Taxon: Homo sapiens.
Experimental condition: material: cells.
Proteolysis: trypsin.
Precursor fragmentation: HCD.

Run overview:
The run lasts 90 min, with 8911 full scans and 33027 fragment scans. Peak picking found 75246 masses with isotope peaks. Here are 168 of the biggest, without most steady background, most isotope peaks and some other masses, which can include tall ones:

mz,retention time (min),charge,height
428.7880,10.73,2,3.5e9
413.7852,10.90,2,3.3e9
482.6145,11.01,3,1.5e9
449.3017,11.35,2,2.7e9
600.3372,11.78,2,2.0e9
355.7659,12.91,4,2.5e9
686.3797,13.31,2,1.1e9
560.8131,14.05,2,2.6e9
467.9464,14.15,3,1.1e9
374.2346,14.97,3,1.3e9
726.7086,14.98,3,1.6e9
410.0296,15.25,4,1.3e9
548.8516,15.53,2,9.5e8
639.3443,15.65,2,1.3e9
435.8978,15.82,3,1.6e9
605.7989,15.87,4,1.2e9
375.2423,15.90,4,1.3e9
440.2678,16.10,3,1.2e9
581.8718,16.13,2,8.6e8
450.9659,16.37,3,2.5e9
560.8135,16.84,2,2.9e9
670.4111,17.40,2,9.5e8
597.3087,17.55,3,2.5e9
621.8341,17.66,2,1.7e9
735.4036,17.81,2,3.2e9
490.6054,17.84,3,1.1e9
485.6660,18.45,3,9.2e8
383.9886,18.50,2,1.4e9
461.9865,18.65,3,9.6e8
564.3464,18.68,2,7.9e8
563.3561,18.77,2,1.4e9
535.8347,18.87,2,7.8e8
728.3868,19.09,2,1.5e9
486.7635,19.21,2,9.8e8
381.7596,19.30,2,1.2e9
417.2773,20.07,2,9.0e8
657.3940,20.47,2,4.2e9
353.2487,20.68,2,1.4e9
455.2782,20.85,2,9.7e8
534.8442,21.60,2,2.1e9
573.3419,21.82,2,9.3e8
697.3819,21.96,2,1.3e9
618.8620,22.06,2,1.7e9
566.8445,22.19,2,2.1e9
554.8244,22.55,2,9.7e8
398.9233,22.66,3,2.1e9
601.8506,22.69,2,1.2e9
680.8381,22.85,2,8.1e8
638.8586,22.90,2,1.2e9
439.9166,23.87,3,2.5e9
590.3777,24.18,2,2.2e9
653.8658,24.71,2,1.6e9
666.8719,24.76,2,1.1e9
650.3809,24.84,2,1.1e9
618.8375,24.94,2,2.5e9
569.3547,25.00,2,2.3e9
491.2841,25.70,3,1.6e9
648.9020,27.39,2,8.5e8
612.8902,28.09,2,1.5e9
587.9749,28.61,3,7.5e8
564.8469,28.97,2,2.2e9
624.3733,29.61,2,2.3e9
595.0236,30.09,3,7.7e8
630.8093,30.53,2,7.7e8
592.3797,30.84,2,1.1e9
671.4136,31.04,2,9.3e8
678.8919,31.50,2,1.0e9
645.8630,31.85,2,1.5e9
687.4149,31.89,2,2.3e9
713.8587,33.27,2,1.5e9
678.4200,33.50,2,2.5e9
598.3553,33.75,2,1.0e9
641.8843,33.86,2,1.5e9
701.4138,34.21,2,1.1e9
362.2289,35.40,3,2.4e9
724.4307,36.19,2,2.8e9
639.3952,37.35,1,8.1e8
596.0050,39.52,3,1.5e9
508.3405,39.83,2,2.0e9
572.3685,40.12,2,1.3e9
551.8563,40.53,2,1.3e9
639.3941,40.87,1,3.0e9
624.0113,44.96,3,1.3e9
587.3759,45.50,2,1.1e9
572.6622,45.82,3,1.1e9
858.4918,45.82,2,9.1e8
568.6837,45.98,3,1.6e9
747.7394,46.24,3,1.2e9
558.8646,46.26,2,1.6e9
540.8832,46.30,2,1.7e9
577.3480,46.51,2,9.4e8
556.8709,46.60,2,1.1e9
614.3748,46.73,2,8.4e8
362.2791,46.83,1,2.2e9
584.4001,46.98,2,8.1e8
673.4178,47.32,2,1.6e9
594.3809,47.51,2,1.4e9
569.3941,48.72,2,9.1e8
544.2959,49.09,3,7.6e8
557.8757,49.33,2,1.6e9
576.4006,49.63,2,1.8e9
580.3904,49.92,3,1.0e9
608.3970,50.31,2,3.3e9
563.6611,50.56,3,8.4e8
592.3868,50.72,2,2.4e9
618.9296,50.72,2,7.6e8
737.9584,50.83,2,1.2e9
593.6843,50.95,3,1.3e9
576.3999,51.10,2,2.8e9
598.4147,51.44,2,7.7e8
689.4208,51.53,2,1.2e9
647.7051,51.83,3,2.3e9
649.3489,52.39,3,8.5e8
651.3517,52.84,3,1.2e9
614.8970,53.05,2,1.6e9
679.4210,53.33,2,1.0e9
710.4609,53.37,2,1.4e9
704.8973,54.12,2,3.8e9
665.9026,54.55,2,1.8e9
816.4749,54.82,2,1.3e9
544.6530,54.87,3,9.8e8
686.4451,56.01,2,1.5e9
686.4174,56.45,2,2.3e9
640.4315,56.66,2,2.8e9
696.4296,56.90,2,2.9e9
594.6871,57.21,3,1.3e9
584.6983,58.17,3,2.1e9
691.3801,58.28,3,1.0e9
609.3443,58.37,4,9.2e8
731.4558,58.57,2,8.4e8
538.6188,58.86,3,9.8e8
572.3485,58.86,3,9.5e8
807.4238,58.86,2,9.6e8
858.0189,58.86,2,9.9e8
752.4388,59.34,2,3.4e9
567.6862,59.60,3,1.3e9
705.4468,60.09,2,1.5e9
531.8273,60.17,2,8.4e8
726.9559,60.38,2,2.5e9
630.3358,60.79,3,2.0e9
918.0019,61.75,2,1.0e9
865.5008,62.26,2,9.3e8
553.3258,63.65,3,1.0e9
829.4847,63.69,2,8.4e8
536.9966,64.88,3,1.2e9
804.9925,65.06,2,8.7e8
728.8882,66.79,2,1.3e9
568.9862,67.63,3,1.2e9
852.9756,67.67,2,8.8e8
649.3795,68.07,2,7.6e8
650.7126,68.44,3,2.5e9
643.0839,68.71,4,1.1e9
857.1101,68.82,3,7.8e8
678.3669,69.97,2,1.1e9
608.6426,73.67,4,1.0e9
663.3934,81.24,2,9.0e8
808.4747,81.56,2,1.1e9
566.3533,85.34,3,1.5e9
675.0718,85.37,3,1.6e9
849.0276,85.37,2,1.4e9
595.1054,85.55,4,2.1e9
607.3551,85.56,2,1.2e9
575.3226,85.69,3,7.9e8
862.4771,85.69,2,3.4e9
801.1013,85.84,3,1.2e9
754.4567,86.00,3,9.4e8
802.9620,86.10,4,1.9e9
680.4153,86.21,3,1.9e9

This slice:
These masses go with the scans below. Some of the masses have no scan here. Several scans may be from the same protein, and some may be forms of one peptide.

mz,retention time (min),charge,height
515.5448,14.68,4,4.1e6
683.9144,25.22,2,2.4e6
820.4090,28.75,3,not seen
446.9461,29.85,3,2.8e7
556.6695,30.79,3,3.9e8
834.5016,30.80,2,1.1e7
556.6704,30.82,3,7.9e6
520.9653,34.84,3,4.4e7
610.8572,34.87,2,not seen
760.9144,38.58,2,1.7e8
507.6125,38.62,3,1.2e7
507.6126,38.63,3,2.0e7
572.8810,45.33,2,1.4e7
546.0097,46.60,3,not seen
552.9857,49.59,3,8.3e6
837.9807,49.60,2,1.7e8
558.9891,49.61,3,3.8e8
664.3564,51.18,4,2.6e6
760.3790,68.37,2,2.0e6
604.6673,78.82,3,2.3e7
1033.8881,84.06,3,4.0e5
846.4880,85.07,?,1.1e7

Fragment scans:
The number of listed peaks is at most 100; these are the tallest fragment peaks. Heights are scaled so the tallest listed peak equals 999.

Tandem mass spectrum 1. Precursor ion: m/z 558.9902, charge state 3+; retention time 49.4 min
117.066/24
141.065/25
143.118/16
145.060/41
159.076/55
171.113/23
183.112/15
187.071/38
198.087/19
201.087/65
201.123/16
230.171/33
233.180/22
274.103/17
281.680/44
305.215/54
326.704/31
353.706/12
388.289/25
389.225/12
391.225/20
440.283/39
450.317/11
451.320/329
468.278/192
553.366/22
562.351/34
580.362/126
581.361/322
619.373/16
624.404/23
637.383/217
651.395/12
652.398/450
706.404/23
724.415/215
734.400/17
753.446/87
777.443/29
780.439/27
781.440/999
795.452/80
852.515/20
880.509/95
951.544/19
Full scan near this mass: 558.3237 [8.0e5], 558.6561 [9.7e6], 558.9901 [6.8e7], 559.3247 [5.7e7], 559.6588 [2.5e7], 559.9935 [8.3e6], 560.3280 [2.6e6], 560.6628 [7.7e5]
Peptide matches:
1. (+304.21)-YLAEVASGEK(+304.21) (almost certain)
Labelled peaks: {"SG-28 internal": 117.066, "AS-18 internal": 141.065, "VA-28 internal": 143.118, "SG internal": 145.060, "AS internal": 159.076, "VA internal": 171.113, "GE internal": 187.071, "AE internal": 201.087, "SGE internal": 274.103, "y2-18(2+)": 281.680, "tag ion": 305.215, "y4-18(2+)": 353.706, "y5-18(2+)": 389.225, "a1": 440.283, "y1": 451.320, "b1": 468.278, "a2": 553.366, "y2-18": 562.351, "y2": 580.362, "b2": 581.361, "y3-18": 619.373, "a3": 624.404, "y3": 637.383, "b3": 652.398, "y4-18": 706.404, "y4": 724.415, "a4": 753.446, "y5-18": 777.443, "b4": 781.440, "y5": 795.452, "a5": 852.515, "b5": 880.509, "b6": 951.544}

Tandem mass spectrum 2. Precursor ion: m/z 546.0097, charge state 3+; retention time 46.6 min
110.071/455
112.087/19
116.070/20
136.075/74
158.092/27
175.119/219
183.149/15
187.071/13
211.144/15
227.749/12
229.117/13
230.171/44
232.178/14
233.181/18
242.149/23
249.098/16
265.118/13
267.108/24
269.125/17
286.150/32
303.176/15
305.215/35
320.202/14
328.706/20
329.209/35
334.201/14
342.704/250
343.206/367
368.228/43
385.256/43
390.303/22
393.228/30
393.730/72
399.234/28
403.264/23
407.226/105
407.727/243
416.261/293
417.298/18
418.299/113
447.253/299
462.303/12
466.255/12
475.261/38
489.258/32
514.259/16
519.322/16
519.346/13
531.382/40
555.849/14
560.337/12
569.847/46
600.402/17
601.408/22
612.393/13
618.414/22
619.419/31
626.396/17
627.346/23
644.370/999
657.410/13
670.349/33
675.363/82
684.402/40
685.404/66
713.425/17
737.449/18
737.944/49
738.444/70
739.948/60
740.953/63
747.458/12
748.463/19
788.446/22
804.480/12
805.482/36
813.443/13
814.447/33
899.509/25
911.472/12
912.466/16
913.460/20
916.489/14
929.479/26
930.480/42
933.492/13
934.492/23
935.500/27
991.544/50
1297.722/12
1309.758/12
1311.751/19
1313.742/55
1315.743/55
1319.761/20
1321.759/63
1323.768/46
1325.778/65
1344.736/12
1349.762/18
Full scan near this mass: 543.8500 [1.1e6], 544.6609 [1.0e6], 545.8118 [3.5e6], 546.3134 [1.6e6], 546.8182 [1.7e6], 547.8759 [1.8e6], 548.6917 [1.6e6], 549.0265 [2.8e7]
Peptide matches:
1. (+304.21)-K(+304.21)WNTIPLR (highly likely)
Labelled peaks: {"imm R-17": 112.087, "y1-17": 158.092, "y1": 175.119, "tag ion": 305.215, "y3-17": 368.228, "y3": 385.256, "b2(2+)": 462.303, "b3(2+)": 519.322, "b4(2+)": 569.847, "b5(2+)": 626.396, "y6": 713.425, "y7": 899.509}

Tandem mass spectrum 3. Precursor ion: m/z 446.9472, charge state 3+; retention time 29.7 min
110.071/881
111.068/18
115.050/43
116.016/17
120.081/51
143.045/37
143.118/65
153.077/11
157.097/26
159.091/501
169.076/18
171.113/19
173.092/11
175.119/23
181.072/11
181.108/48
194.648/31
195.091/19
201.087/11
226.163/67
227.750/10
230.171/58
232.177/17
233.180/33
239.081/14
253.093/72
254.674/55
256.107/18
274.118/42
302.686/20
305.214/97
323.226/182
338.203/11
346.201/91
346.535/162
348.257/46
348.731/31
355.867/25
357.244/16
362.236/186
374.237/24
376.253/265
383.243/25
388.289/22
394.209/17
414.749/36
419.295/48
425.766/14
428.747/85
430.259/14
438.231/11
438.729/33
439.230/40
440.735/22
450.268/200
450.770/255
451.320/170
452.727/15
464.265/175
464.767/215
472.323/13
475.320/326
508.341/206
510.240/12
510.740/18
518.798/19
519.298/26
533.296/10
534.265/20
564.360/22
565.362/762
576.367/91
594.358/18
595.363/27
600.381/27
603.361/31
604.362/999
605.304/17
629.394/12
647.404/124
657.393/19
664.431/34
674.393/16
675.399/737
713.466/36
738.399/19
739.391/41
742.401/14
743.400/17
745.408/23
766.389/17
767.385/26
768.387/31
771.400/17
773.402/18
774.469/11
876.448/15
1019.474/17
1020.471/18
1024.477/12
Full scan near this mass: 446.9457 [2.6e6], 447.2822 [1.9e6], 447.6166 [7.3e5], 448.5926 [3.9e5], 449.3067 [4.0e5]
Peptide matches:
1. (+304.21)-GIEAVGGK(+304.21) (almost certain)
Labelled peaks: {"GG internal": 115.050, "AV-28 internal": 143.118, "VG internal": 157.097, "AV internal": 171.113, "EA-28 internal": 173.092, "EA internal": 201.087, "y1(2+)": 226.163, "y2(2+)": 254.674, "tag ion": 305.214, "b1": 362.236, "y1": 451.320, "b2": 475.320, "y2": 508.341, "y3": 565.362, "a3": 576.367, "b3": 604.362, "y4-17": 647.404, "b4-18": 657.393, "y4": 664.431, "b4": 675.399, "b5": 774.469}

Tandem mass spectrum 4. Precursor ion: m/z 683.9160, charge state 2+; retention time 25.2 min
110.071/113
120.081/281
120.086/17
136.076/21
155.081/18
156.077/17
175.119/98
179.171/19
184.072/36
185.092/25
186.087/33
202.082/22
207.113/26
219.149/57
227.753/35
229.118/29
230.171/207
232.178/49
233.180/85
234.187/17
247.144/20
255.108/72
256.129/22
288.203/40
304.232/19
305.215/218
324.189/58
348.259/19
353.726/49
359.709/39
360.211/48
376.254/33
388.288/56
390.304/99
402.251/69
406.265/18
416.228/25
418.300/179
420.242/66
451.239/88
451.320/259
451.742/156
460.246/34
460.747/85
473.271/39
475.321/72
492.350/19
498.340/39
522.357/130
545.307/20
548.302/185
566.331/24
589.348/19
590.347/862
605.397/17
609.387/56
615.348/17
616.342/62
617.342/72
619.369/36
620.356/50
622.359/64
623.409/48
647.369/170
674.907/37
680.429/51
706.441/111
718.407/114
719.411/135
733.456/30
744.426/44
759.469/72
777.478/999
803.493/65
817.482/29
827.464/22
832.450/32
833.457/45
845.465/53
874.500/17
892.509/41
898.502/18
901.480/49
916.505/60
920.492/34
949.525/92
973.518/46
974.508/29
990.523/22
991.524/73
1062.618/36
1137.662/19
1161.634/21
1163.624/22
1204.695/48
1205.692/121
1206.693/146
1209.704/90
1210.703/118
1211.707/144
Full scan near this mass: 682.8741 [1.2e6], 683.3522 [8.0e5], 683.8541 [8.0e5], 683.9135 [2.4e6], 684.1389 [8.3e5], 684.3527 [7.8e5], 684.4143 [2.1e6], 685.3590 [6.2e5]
Peptide matches:
1. (+304.21)-LGDPGTAK(+304.21) (almost certain)
Labelled peaks: {"PGT internal": 256.129, "tag ion": 305.215, "a1": 390.304, "b1": 418.300, "y1": 451.320, "b2": 475.321, "y2": 522.357, "b3": 590.347, "y3-18": 605.397, "y3": 623.409, "p-18(2+)": 674.907, "y4": 680.429, "b5": 744.426, "y5-18": 759.469, "y5": 777.478, "b6-18": 827.464, "b6": 845.465, "y6-18": 874.500, "y6": 892.509, "b7-18": 898.502, "b7": 916.505, "y7": 949.525}

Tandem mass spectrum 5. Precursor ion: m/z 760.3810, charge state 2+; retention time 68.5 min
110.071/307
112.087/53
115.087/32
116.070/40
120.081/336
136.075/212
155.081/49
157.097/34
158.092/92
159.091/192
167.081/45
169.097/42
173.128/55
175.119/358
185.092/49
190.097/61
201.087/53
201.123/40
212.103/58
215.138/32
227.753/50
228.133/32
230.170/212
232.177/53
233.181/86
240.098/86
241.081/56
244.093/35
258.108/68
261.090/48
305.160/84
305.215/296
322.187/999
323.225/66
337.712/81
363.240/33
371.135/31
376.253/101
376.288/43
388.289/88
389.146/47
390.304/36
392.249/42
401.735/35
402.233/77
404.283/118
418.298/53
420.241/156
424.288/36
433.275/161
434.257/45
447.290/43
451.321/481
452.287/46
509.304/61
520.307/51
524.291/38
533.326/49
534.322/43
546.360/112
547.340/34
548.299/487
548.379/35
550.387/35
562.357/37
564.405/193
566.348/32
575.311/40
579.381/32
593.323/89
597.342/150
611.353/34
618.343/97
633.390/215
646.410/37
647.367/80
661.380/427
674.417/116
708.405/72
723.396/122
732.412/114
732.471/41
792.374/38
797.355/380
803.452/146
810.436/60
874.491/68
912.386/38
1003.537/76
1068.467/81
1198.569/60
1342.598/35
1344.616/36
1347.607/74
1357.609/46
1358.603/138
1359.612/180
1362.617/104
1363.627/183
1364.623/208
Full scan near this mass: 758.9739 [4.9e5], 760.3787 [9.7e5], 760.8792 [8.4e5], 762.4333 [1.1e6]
Peptide matches:
1. (+304.21)-FGVDSWSDFR (almost certain)
Labelled peaks: {"imm R-17": 112.087, "imm F": 120.081, "y1-17": 158.092, "imm W": 159.091, "y1": 175.119, "y2-17": 305.160, "tag ion": 305.215, "y2": 322.187, "DSW-18 internal": 371.135, "DSW internal": 389.146, "a1": 424.288, "b1": 452.287, "b2": 509.304, "b4": 723.396, "y6": 797.355, "b5": 810.436, "y7": 912.386, "y9": 1068.467, "b8": 1198.569}

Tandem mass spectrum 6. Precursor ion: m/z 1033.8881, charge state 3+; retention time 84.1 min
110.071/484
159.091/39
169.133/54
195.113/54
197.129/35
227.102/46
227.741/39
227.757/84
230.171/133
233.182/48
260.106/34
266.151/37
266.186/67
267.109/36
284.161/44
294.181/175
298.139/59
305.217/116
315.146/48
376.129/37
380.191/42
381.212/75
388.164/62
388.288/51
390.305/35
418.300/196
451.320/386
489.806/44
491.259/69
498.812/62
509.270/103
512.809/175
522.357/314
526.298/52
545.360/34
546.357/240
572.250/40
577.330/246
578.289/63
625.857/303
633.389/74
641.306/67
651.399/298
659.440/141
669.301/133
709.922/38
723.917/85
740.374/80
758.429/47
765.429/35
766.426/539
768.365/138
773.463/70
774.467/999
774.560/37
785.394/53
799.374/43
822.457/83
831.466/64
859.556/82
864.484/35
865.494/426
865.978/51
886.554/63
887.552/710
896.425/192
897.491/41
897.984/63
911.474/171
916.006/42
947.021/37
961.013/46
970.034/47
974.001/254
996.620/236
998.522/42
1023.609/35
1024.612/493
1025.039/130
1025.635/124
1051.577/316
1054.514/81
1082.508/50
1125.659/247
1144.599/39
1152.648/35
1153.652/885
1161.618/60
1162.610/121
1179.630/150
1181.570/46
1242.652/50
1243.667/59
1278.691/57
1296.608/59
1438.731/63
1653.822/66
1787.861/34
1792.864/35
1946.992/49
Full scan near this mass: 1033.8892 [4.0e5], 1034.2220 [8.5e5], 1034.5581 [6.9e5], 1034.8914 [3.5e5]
Peptide matches:
1. (+304.21)-LQLDLHEPPVSQC(+57.02)VQWVDEAK(+304.21) (almost certain)
Labelled peaks: {"imm H": 110.071, "imm W": 159.091, "PV-28 internal": 169.133, "PP internal": 195.113, "PV internal": 197.129, "EP internal": 227.102, "C(+57.02)V internal": 260.106, "PVS-18 internal": 266.151, "HE internal": 267.109, "PVS internal": 284.161, "PPV internal": 294.181, "QW internal": 315.146, "SQC(+57.02) internal": 376.129, "LHE internal": 380.191, "PPVS internal": 381.212, "QC(+57.02)V internal": 388.164, "a1": 390.305, "b1": 418.300, "y1": 451.320, "PPVSQ internal": 509.270, "b6(2+)": 512.809, "y2": 522.357, "b2": 546.357, "PVSQC(+57.02) internal": 572.250, "b7(2+)": 577.330, "b8(2+)": 625.857, "y3-18": 633.389, "y3": 651.399, "b3": 659.440, "PPVSQC(+57.02) internal": 669.301, "b10(2+)": 723.917, "b11-18(2+)": 758.429, "y4": 766.426, "b4": 774.467, "b12-18(2+)": 822.457, "b12(2+)": 831.466, "a5": 859.556, "y5": 865.494, "b5": 887.552, "b13(2+)": 911.474, "b14(2+)": 961.013, "y14(2+)": 974.001, "a6": 996.620, "b6": 1024.612, "b15(2+)": 1025.039, "y6": 1051.577, "a7": 1125.659, "b7": 1153.652, "y7-18": 1161.618, "y7-17": 1162.610, "y7": 1179.630, "y8": 1278.691, "y9": 1438.731, "y11": 1653.822, "y14": 1946.992}

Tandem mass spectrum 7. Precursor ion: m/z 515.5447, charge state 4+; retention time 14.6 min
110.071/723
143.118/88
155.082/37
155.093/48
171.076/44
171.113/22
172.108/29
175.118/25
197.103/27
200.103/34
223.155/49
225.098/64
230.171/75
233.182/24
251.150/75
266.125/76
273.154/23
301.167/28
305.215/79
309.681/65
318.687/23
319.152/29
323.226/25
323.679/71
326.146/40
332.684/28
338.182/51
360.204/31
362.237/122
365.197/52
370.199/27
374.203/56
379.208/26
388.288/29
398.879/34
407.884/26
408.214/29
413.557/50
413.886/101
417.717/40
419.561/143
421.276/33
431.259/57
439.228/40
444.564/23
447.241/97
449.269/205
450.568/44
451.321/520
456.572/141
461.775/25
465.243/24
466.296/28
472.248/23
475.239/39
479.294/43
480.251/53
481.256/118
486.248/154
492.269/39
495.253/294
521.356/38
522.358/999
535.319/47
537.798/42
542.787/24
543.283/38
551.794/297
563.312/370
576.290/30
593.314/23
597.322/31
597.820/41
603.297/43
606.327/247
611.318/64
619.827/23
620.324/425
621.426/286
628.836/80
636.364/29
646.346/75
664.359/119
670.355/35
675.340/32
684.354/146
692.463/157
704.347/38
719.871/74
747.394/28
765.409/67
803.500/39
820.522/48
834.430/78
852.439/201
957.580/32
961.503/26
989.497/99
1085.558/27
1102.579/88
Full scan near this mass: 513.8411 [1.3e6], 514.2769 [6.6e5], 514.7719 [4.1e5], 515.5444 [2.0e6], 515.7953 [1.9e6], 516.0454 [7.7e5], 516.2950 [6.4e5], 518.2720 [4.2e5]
Peptide matches:
1. (+304.21)-GSNTTSHLHQAVAK(+304.21) (almost certain)
Labelled peaks: {"imm H": 110.071, "AV-28 internal": 143.118, "AV internal": 171.113, "QA-28 internal": 172.108, "SH-28 internal": 197.103, "QA internal": 200.103, "HL-28 internal": 223.155, "SH internal": 225.098, "HL internal": 251.150, "HQ internal": 266.125, "tag ion": 305.215, "TSH internal": 326.146, "SHL internal": 338.182, "b1": 362.237, "LHQ internal": 379.208, "b9(3+)": 413.886, "a2": 421.276, "b2-18": 431.259, "TSHL internal": 439.228, "b2": 449.269, "y1": 451.321, "b10(3+)": 456.572, "SHLH internal": 475.239, "y6(2+)": 479.294, "b11(3+)": 480.251, "b7-18(2+)": 486.248, "b7(2+)": 495.253, "y2": 522.358, "a3": 535.319, "b8-18(2+)": 542.787, "b8-17(2+)": 543.283, "b8(2+)": 551.794, "b3": 563.312, "b9-18(2+)": 611.318, "b9(2+)": 620.324, "y3": 621.426, "a4": 636.364, "b4-18": 646.346, "b4": 664.359, "b10(2+)": 684.354, "y4": 692.463, "b11(2+)": 719.871, "b5-18": 747.394, "b5": 765.409, "y5-17": 803.500, "y5": 820.522, "b6-18": 834.430, "b6": 852.439, "y6": 957.580, "a7": 961.503, "b7": 989.497, "b8-17": 1085.558, "b8": 1102.579}

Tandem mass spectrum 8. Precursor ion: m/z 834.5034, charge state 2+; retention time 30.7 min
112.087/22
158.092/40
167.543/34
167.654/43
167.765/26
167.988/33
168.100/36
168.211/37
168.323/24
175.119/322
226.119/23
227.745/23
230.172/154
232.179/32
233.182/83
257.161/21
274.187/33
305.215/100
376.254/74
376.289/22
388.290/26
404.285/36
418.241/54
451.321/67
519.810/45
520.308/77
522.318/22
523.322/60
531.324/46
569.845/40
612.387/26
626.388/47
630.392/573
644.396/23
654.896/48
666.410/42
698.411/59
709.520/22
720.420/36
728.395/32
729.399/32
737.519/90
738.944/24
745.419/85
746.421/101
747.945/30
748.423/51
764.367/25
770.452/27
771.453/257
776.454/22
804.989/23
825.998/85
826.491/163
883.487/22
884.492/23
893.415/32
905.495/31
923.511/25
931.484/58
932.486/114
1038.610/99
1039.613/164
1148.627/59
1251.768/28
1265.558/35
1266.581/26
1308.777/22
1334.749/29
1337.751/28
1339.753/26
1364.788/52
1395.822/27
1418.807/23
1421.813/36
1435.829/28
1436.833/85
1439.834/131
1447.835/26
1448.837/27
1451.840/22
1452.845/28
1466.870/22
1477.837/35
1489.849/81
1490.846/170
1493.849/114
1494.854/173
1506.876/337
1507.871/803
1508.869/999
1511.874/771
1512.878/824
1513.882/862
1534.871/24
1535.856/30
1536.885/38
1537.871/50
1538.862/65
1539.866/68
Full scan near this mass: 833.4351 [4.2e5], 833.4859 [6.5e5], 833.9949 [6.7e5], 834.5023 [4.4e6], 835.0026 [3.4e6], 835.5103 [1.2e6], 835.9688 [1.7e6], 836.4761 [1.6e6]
Peptide matches:
1. (+304.21)-K(+304.21)GEDVLGSVR (almost certain)
Labelled peaks: {"imm R-17": 112.087, "y1-17": 158.092, "y1": 175.119, "y2-17": 257.161, "y2": 274.187, "tag ion": 305.215, "y4": 418.241, "y5": 531.324, "y6-18": 612.387, "y6": 630.392, "a1": 709.520, "y7-17": 728.395, "b1": 737.519, "y7": 745.419, "y9": 931.484, "b4": 1038.610}

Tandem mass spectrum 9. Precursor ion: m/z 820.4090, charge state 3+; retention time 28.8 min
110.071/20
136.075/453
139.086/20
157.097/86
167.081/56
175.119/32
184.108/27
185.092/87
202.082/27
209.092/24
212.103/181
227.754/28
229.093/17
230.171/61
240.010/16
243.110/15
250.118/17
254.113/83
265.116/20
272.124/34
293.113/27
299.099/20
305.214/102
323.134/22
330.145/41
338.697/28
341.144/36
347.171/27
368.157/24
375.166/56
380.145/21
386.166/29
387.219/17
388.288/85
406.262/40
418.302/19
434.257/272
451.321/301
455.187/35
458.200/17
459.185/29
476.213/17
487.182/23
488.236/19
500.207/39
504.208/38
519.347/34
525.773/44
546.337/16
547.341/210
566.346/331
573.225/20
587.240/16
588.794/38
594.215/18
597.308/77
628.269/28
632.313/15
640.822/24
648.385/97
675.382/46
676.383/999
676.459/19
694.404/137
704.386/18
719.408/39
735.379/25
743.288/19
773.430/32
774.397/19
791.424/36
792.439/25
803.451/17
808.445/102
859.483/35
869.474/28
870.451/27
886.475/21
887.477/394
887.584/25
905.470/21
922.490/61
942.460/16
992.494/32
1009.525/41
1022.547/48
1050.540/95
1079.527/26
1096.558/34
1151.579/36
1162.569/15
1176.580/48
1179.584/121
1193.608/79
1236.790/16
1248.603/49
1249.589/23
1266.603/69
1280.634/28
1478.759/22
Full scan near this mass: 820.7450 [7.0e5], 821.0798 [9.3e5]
Peptide matches:
1. (+304.21)-EIEPNYESPSSNNQDK(+304.21) (almost certain)
Labelled peaks: {"imm Y": 136.075, "SP-28 internal": 157.097, "SP-18 internal": 167.081, "PN-28 internal": 184.108, "SP internal": 185.092, "SN internal": 202.082, "PN internal": 212.103, "NN internal": 229.093, "NQ internal": 243.110, "SPS-18 internal": 254.113, "YE-28 internal": 265.116, "SPS internal": 272.124, "YE internal": 293.113, "tag ion": 305.214, "EPN-18 internal": 323.134, "y3-18(2+)": 338.697, "EPN internal": 341.144, "PNY internal": 375.166, "YES internal": 380.145, "PSSN internal": 386.166, "a1": 406.262, "b1": 434.257, "y1": 451.321, "PSSNN internal": 500.207, "EPNY internal": 504.208, "a2": 519.347, "b2": 547.341, "y2": 566.346, "y8-17(2+)": 588.794, "y8(2+)": 597.308, "PSSNNQ internal": 628.269, "y9-17(2+)": 632.313, "y9(2+)": 640.822, "a3": 648.385, "b3": 676.383, "y3": 694.404, "b4": 773.430, "y4-17": 791.424, "y4": 808.445, "a5": 859.483, "b5-18": 869.474, "b5-17": 870.451, "b5": 887.477, "y5-17": 905.470, "y5": 922.490, "y6-17": 992.494, "y6": 1009.525, "a6": 1022.547, "b6": 1050.540, "y7-17": 1079.527, "y7": 1096.558, "y8-17": 1176.580, "b7": 1179.584, "y8": 1193.608, "b8-18": 1248.603, "b8-17": 1249.589, "b8": 1266.603, "y9": 1280.634}

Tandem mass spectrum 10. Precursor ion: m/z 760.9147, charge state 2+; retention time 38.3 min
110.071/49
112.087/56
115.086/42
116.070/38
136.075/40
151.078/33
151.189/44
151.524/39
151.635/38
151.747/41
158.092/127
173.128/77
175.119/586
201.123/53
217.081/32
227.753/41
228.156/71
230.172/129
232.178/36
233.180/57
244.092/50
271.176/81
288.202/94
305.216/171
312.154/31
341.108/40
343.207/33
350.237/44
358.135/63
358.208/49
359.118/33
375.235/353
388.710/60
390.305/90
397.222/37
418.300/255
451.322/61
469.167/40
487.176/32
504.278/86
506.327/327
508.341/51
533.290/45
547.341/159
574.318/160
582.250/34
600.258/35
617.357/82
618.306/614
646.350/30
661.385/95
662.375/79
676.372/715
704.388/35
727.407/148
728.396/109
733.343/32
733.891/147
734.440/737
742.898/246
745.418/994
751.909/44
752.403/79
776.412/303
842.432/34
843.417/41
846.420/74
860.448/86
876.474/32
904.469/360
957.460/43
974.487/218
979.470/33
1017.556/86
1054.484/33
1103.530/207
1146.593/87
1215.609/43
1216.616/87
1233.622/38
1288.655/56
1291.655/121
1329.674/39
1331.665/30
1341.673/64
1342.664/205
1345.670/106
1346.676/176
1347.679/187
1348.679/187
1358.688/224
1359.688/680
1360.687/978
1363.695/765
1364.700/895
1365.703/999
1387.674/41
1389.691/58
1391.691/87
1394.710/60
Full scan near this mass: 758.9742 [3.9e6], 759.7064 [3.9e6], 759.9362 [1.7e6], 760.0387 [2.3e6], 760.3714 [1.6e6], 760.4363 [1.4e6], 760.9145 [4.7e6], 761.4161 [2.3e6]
Peptide matches:
1. (+304.21)-LENDQIESLR (almost certain)
Labelled peaks: {"imm R-17": 112.087, "y1-17": 158.092, "y1": 175.119, "y2-17": 271.176, "y2": 288.202, "tag ion": 305.216, "END-18 internal": 341.108, "NDQ internal": 358.135, "y3-17": 358.208, "END internal": 359.118, "y3": 375.235, "a1": 390.305, "b1": 418.300, "ENDQ internal": 487.176, "y4": 504.278, "b2": 547.341, "y5": 617.357, "b3": 661.385, "y6-18": 727.407, "y6-17": 728.396, "y6": 745.418, "p-18(2+)": 751.909, "p-17(2+)": 752.403, "b4": 776.412, "y7-18": 842.432, "y7-17": 843.417, "y7": 860.448, "a5": 876.474, "b5": 904.469, "y8-17": 957.460, "y8": 974.487, "b6": 1017.556, "y9": 1103.530, "b7": 1146.593, "b8-18": 1215.609, "b8-17": 1216.616, "b8": 1233.622, "b9-17": 1329.674}

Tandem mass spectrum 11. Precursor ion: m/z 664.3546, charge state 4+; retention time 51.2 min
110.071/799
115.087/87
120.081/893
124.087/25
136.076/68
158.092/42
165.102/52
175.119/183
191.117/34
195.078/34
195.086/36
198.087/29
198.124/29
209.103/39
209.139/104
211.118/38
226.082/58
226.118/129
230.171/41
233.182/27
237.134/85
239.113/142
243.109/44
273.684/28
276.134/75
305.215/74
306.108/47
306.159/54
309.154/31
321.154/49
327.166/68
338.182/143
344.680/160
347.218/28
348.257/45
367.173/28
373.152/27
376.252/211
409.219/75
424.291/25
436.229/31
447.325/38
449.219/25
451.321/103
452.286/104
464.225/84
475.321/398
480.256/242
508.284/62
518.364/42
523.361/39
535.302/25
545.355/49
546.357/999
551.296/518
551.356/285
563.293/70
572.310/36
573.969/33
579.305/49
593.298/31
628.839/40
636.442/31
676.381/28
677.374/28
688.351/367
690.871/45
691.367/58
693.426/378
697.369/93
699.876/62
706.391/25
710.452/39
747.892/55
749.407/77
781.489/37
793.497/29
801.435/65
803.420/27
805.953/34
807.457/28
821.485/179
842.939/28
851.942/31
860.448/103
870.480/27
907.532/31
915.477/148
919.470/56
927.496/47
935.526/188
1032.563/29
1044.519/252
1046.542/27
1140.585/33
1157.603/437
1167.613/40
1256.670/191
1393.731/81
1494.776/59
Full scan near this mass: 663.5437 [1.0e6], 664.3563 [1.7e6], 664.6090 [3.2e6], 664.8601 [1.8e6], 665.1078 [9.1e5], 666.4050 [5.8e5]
Peptide matches:
1. (+304.21)-AVAFQNPQTHVIENLHAAAYR (highly likely)
Labelled peaks: {"imm H": 110.071, "imm F": 120.081, "imm Y": 136.076, "y1-17": 158.092, "y1": 175.119, "PQ-28 internal": 198.124, "HA internal": 209.103, "HV-28 internal": 209.139, "TH-28 internal": 211.118, "PQ internal": 226.118, "HV internal": 237.134, "TH internal": 239.113, "QN internal": 243.109, "FQ internal": 276.134, "tag ion": 305.215, "PQT-18 internal": 309.154, "y2-17": 321.154, "PQT internal": 327.166, "y2": 338.182, "y6(2+)": 344.680, "a1": 348.257, "QTH internal": 367.173, "b1": 376.252, "y3": 409.219, "NLHA internal": 436.229, "a2": 447.325, "PQTH internal": 464.225, "b2": 475.321, "y4": 480.256, "a3": 518.364, "b3": 546.357, "y5": 551.296, "PQTHV internal": 563.293, "y15(3+)": 573.969, "y10(2+)": 579.305, "y11(2+)": 628.839, "PQTHVI internal": 676.381, "y6": 688.351, "b10-18(2+)": 690.871, "b10-17(2+)": 691.367, "b4": 693.426, "y12(2+)": 697.369, "b10(2+)": 699.876, "y13(2+)": 747.892, "b11(2+)": 749.407, "y7": 801.435, "b12(2+)": 805.953, "b5": 821.485, "y15-17(2+)": 851.942, "y15(2+)": 860.448, "b13(2+)": 870.480, "a6": 907.532, "y8": 915.477, "b14(2+)": 927.496, "b6": 935.526, "y9": 1044.519, "y10-17": 1140.585, "y10": 1157.603, "y11": 1256.670, "y12": 1393.731, "y13": 1494.776}

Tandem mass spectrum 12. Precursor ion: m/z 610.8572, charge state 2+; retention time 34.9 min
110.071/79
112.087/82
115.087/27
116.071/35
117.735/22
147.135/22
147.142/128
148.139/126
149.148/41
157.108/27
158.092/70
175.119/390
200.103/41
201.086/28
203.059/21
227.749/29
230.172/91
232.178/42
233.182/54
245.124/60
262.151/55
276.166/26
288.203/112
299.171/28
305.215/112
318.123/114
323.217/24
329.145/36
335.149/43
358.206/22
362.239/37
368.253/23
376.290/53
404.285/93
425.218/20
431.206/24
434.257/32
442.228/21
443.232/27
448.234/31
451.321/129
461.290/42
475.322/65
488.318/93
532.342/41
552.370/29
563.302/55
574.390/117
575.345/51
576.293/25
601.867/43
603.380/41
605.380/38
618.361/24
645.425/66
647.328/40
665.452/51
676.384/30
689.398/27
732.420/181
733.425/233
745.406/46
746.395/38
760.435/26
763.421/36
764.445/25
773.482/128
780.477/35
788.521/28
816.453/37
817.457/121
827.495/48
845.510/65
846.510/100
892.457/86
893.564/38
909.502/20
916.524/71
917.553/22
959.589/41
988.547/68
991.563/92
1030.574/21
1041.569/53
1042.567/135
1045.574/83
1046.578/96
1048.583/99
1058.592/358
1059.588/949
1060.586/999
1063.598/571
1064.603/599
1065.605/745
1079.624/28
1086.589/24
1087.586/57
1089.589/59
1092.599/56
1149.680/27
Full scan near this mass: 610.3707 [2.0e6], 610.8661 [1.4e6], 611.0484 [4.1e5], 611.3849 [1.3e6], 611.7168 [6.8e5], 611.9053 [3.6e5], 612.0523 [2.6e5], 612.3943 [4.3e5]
Peptide matches:
1. (+304.21)-GLVAQIC(+57.02)R (highly likely)
Labelled peaks: {"imm R-17": 112.087, "y1-18": 157.108, "y1-17": 158.092, "y1": 175.119, "tag ion": 305.215, "y2-17": 318.123, "y2": 335.149, "b1": 362.239, "y3-17": 431.206, "y3": 448.234, "b2": 475.322, "b3": 574.390, "y4": 576.293, "b4": 645.425, "y5": 647.328, "y6": 746.395, "b5": 773.482}

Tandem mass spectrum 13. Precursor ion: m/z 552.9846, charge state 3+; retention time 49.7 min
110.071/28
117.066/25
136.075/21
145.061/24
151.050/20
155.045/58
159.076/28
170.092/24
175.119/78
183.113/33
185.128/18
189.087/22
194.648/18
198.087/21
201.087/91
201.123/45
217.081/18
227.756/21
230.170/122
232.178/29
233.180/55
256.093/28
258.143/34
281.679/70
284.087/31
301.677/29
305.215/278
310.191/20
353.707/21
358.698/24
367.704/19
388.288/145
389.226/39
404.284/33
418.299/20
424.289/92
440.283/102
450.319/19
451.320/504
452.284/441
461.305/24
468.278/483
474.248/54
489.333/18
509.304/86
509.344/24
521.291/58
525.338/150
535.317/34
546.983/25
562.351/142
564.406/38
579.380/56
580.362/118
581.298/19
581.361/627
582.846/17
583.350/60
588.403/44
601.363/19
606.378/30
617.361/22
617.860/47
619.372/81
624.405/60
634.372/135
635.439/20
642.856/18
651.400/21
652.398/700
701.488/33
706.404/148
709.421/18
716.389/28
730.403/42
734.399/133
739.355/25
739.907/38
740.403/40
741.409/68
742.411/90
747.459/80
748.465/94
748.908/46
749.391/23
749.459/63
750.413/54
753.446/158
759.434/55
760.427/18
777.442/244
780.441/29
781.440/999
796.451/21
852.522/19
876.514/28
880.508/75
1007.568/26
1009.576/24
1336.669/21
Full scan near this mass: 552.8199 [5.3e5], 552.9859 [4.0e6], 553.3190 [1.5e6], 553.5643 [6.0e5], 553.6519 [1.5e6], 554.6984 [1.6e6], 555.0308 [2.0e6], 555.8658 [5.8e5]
Against scan 1, this peptide measures about 18.02 Da lighter. The peaks in common include scan 1's b1, b2, b3, b4, b5 and y1. Shifted by that mass: scan 1's y2 to 562.351, y3 to 619.372, y4 to 706.404, y5 to 777.442.
Peptide matches:
1. (+304.21)-YLAEVASGE(-18.01)K(+304.21) (more likely than not)
Labelled peaks: {"SG-28 internal": 117.066, "imm Y": 136.075, "SG internal": 145.061, "AS internal": 159.076, "LA internal": 185.128, "AE internal": 201.087, "SGE(-18.01) internal": 256.093, "VAS internal": 258.143, "y2(2+)": 281.679, "y3-17(2+)": 301.677, "tag ion": 305.215, "y3(2+)": 310.191, "y4(2+)": 353.707, "y5(2+)": 389.226, "a1": 440.283, "y1": 451.320, "b1": 468.278, "p-18(3+)": 546.983, "y2": 562.351, "b2": 581.361, "y3-18": 601.363, "y3": 619.372, "a3": 624.405, "b3": 652.398, "y4": 706.404, "a4": 753.446, "y5-18": 759.434, "y5": 777.442, "b4": 781.440, "y6": 876.514, "b5": 880.508}

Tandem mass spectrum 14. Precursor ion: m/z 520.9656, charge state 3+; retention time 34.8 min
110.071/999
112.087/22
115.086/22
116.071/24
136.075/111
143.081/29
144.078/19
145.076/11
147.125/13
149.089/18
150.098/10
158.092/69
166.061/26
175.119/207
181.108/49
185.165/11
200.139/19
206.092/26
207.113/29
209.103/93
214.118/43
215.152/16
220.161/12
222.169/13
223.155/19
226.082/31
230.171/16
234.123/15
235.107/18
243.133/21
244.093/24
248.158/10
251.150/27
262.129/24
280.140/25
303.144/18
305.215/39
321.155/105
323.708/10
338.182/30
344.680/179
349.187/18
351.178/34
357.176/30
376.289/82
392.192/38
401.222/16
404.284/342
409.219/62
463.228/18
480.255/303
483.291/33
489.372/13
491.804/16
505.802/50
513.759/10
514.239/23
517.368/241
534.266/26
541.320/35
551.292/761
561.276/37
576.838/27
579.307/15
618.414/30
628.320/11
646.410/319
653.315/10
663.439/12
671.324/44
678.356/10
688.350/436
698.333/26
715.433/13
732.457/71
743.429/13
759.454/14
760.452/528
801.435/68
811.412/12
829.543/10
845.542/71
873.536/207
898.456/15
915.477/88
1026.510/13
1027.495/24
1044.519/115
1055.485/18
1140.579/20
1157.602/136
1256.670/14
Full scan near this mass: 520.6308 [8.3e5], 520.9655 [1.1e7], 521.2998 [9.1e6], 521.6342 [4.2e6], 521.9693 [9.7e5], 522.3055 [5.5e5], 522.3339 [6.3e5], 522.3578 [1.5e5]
Against scan 11, this peptide measures about 1093.51 Da lighter. Recurring here: that scan's y5, y6, y6(2+), y7, y8, y9, y10 and y10(2+).
Peptide matches:
1. (+304.21)-VIENLHAAAYR (almost certain)
Labelled peaks: {"imm H": 110.071, "imm R-17": 112.087, "AA-28 internal": 115.086, "imm Y": 136.075, "AA internal": 143.081, "y1-17": 158.092, "y1": 175.119, "HA-28 internal": 181.108, "AY-28 internal": 207.113, "HA internal": 209.103, "AAA internal": 214.118, "LH-28 internal": 223.155, "EN-18 internal": 226.082, "AY internal": 235.107, "IE internal": 243.133, "EN internal": 244.093, "LH internal": 251.150, "HAA internal": 280.140, "tag ion": 305.215, "y2-17": 321.155, "y2": 338.182, "y6(2+)": 344.680, "HAAA internal": 351.178, "IEN internal": 357.176, "a1": 376.289, "y3-17": 392.192, "y7(2+)": 401.222, "b1": 404.284, "y3": 409.219, "y4-17": 463.228, "y4": 480.255, "a2": 489.372, "b6(2+)": 505.802, "y9-18(2+)": 513.759, "b2": 517.368, "y5-17": 534.266, "b7(2+)": 541.320, "y5": 551.292, "b8(2+)": 576.838, "y10(2+)": 579.307, "a3": 618.414, "b3": 646.410, "y6-17": 671.324, "y6": 688.350, "a4": 732.457, "b4-17": 743.429, "b4": 760.452, "y7": 801.435, "a5": 845.542, "b5": 873.536, "y8-17": 898.456, "y8": 915.477, "y9-18": 1026.510, "y9-17": 1027.495, "y9": 1044.519, "y10-17": 1140.579, "y10": 1157.602}

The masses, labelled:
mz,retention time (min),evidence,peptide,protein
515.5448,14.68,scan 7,(+304.21)-GSNTTSHLHQAVAK(+304.21),UQCRC2
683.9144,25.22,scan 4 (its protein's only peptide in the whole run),(+304.21)-LGDPGTAK(+304.21),MCM5 (rests on one peptide)
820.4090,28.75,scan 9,(+304.21)-EIEPNYESPSSNNQDK(+304.21),PEAK1
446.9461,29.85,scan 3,(+304.21)-GIEAVGGK(+304.21),UQCRC2
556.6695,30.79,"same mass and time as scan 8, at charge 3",(+304.21)-K(+304.21)GEDVLGSVR,MARS1
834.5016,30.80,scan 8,(+304.21)-K(+304.21)GEDVLGSVR,MARS1
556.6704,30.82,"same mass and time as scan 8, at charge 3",(+304.21)-K(+304.21)GEDVLGSVR,MARS1
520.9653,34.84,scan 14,(+304.21)-VIENLHAAAYR,UQCRC2
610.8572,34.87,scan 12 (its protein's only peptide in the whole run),(+304.21)-GLVAQIC(+57.02)R,ANKRD50 (rests on one peptide)
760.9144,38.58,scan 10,(+304.21)-LENDQIESLR,MARS1
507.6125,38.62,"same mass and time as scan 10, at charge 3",(+304.21)-LENDQIESLR,MARS1
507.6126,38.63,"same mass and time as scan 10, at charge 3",(+304.21)-LENDQIESLR,MARS1
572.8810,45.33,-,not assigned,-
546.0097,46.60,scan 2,(+304.21)-K(+304.21)WNTIPLR,PEAK1
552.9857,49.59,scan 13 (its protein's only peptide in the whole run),(+304.21)-YLAEVASGE(-18.01)K(+304.21) (uncertain),"YWHAH, if the peptide is right (rests on one peptide)"
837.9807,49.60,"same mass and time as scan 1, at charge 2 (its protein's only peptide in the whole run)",(+304.21)-YLAEVASGEK(+304.21),YWHAH (rests on one peptide)
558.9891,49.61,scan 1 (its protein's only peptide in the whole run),(+304.21)-YLAEVASGEK(+304.21),YWHAH (rests on one peptide)
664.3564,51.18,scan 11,(+304.21)-AVAFQNPQTHVIENLHAAAYR,UQCRC2
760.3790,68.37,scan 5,(+304.21)-FGVDSWSDFR,PEAK1
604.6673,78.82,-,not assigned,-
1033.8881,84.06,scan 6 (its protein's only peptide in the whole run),(+304.21)-LQLDLHEPPVSQC(+57.02)VQWVDEAK(+304.21),RSBN1 (rests on one peptide)
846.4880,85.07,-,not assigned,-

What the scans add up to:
- Scans 2, 5 and 9: 3 peptides of Inactive tyrosine-protein kinase PEAK1 (PEAK1, Q9H792). These scans cover residues 290-297, 382-397 and 1319-1328 of its 1746 residues.
- Scans 3, 7, 11 and 14: 4 peptides of Cytochrome b-c1 complex subunit 2, mitochondrial (UQCRC2, P22695). These scans cover residues 102-109, 163-183 and 302-315 of its 453 residues.
- Scans 8 and 10: 2 peptides of Methionine--tRNA ligase, cytoplasmic (MARS1, P56192). These scans cover residues 109-118 and 805-814 of its 900 residues.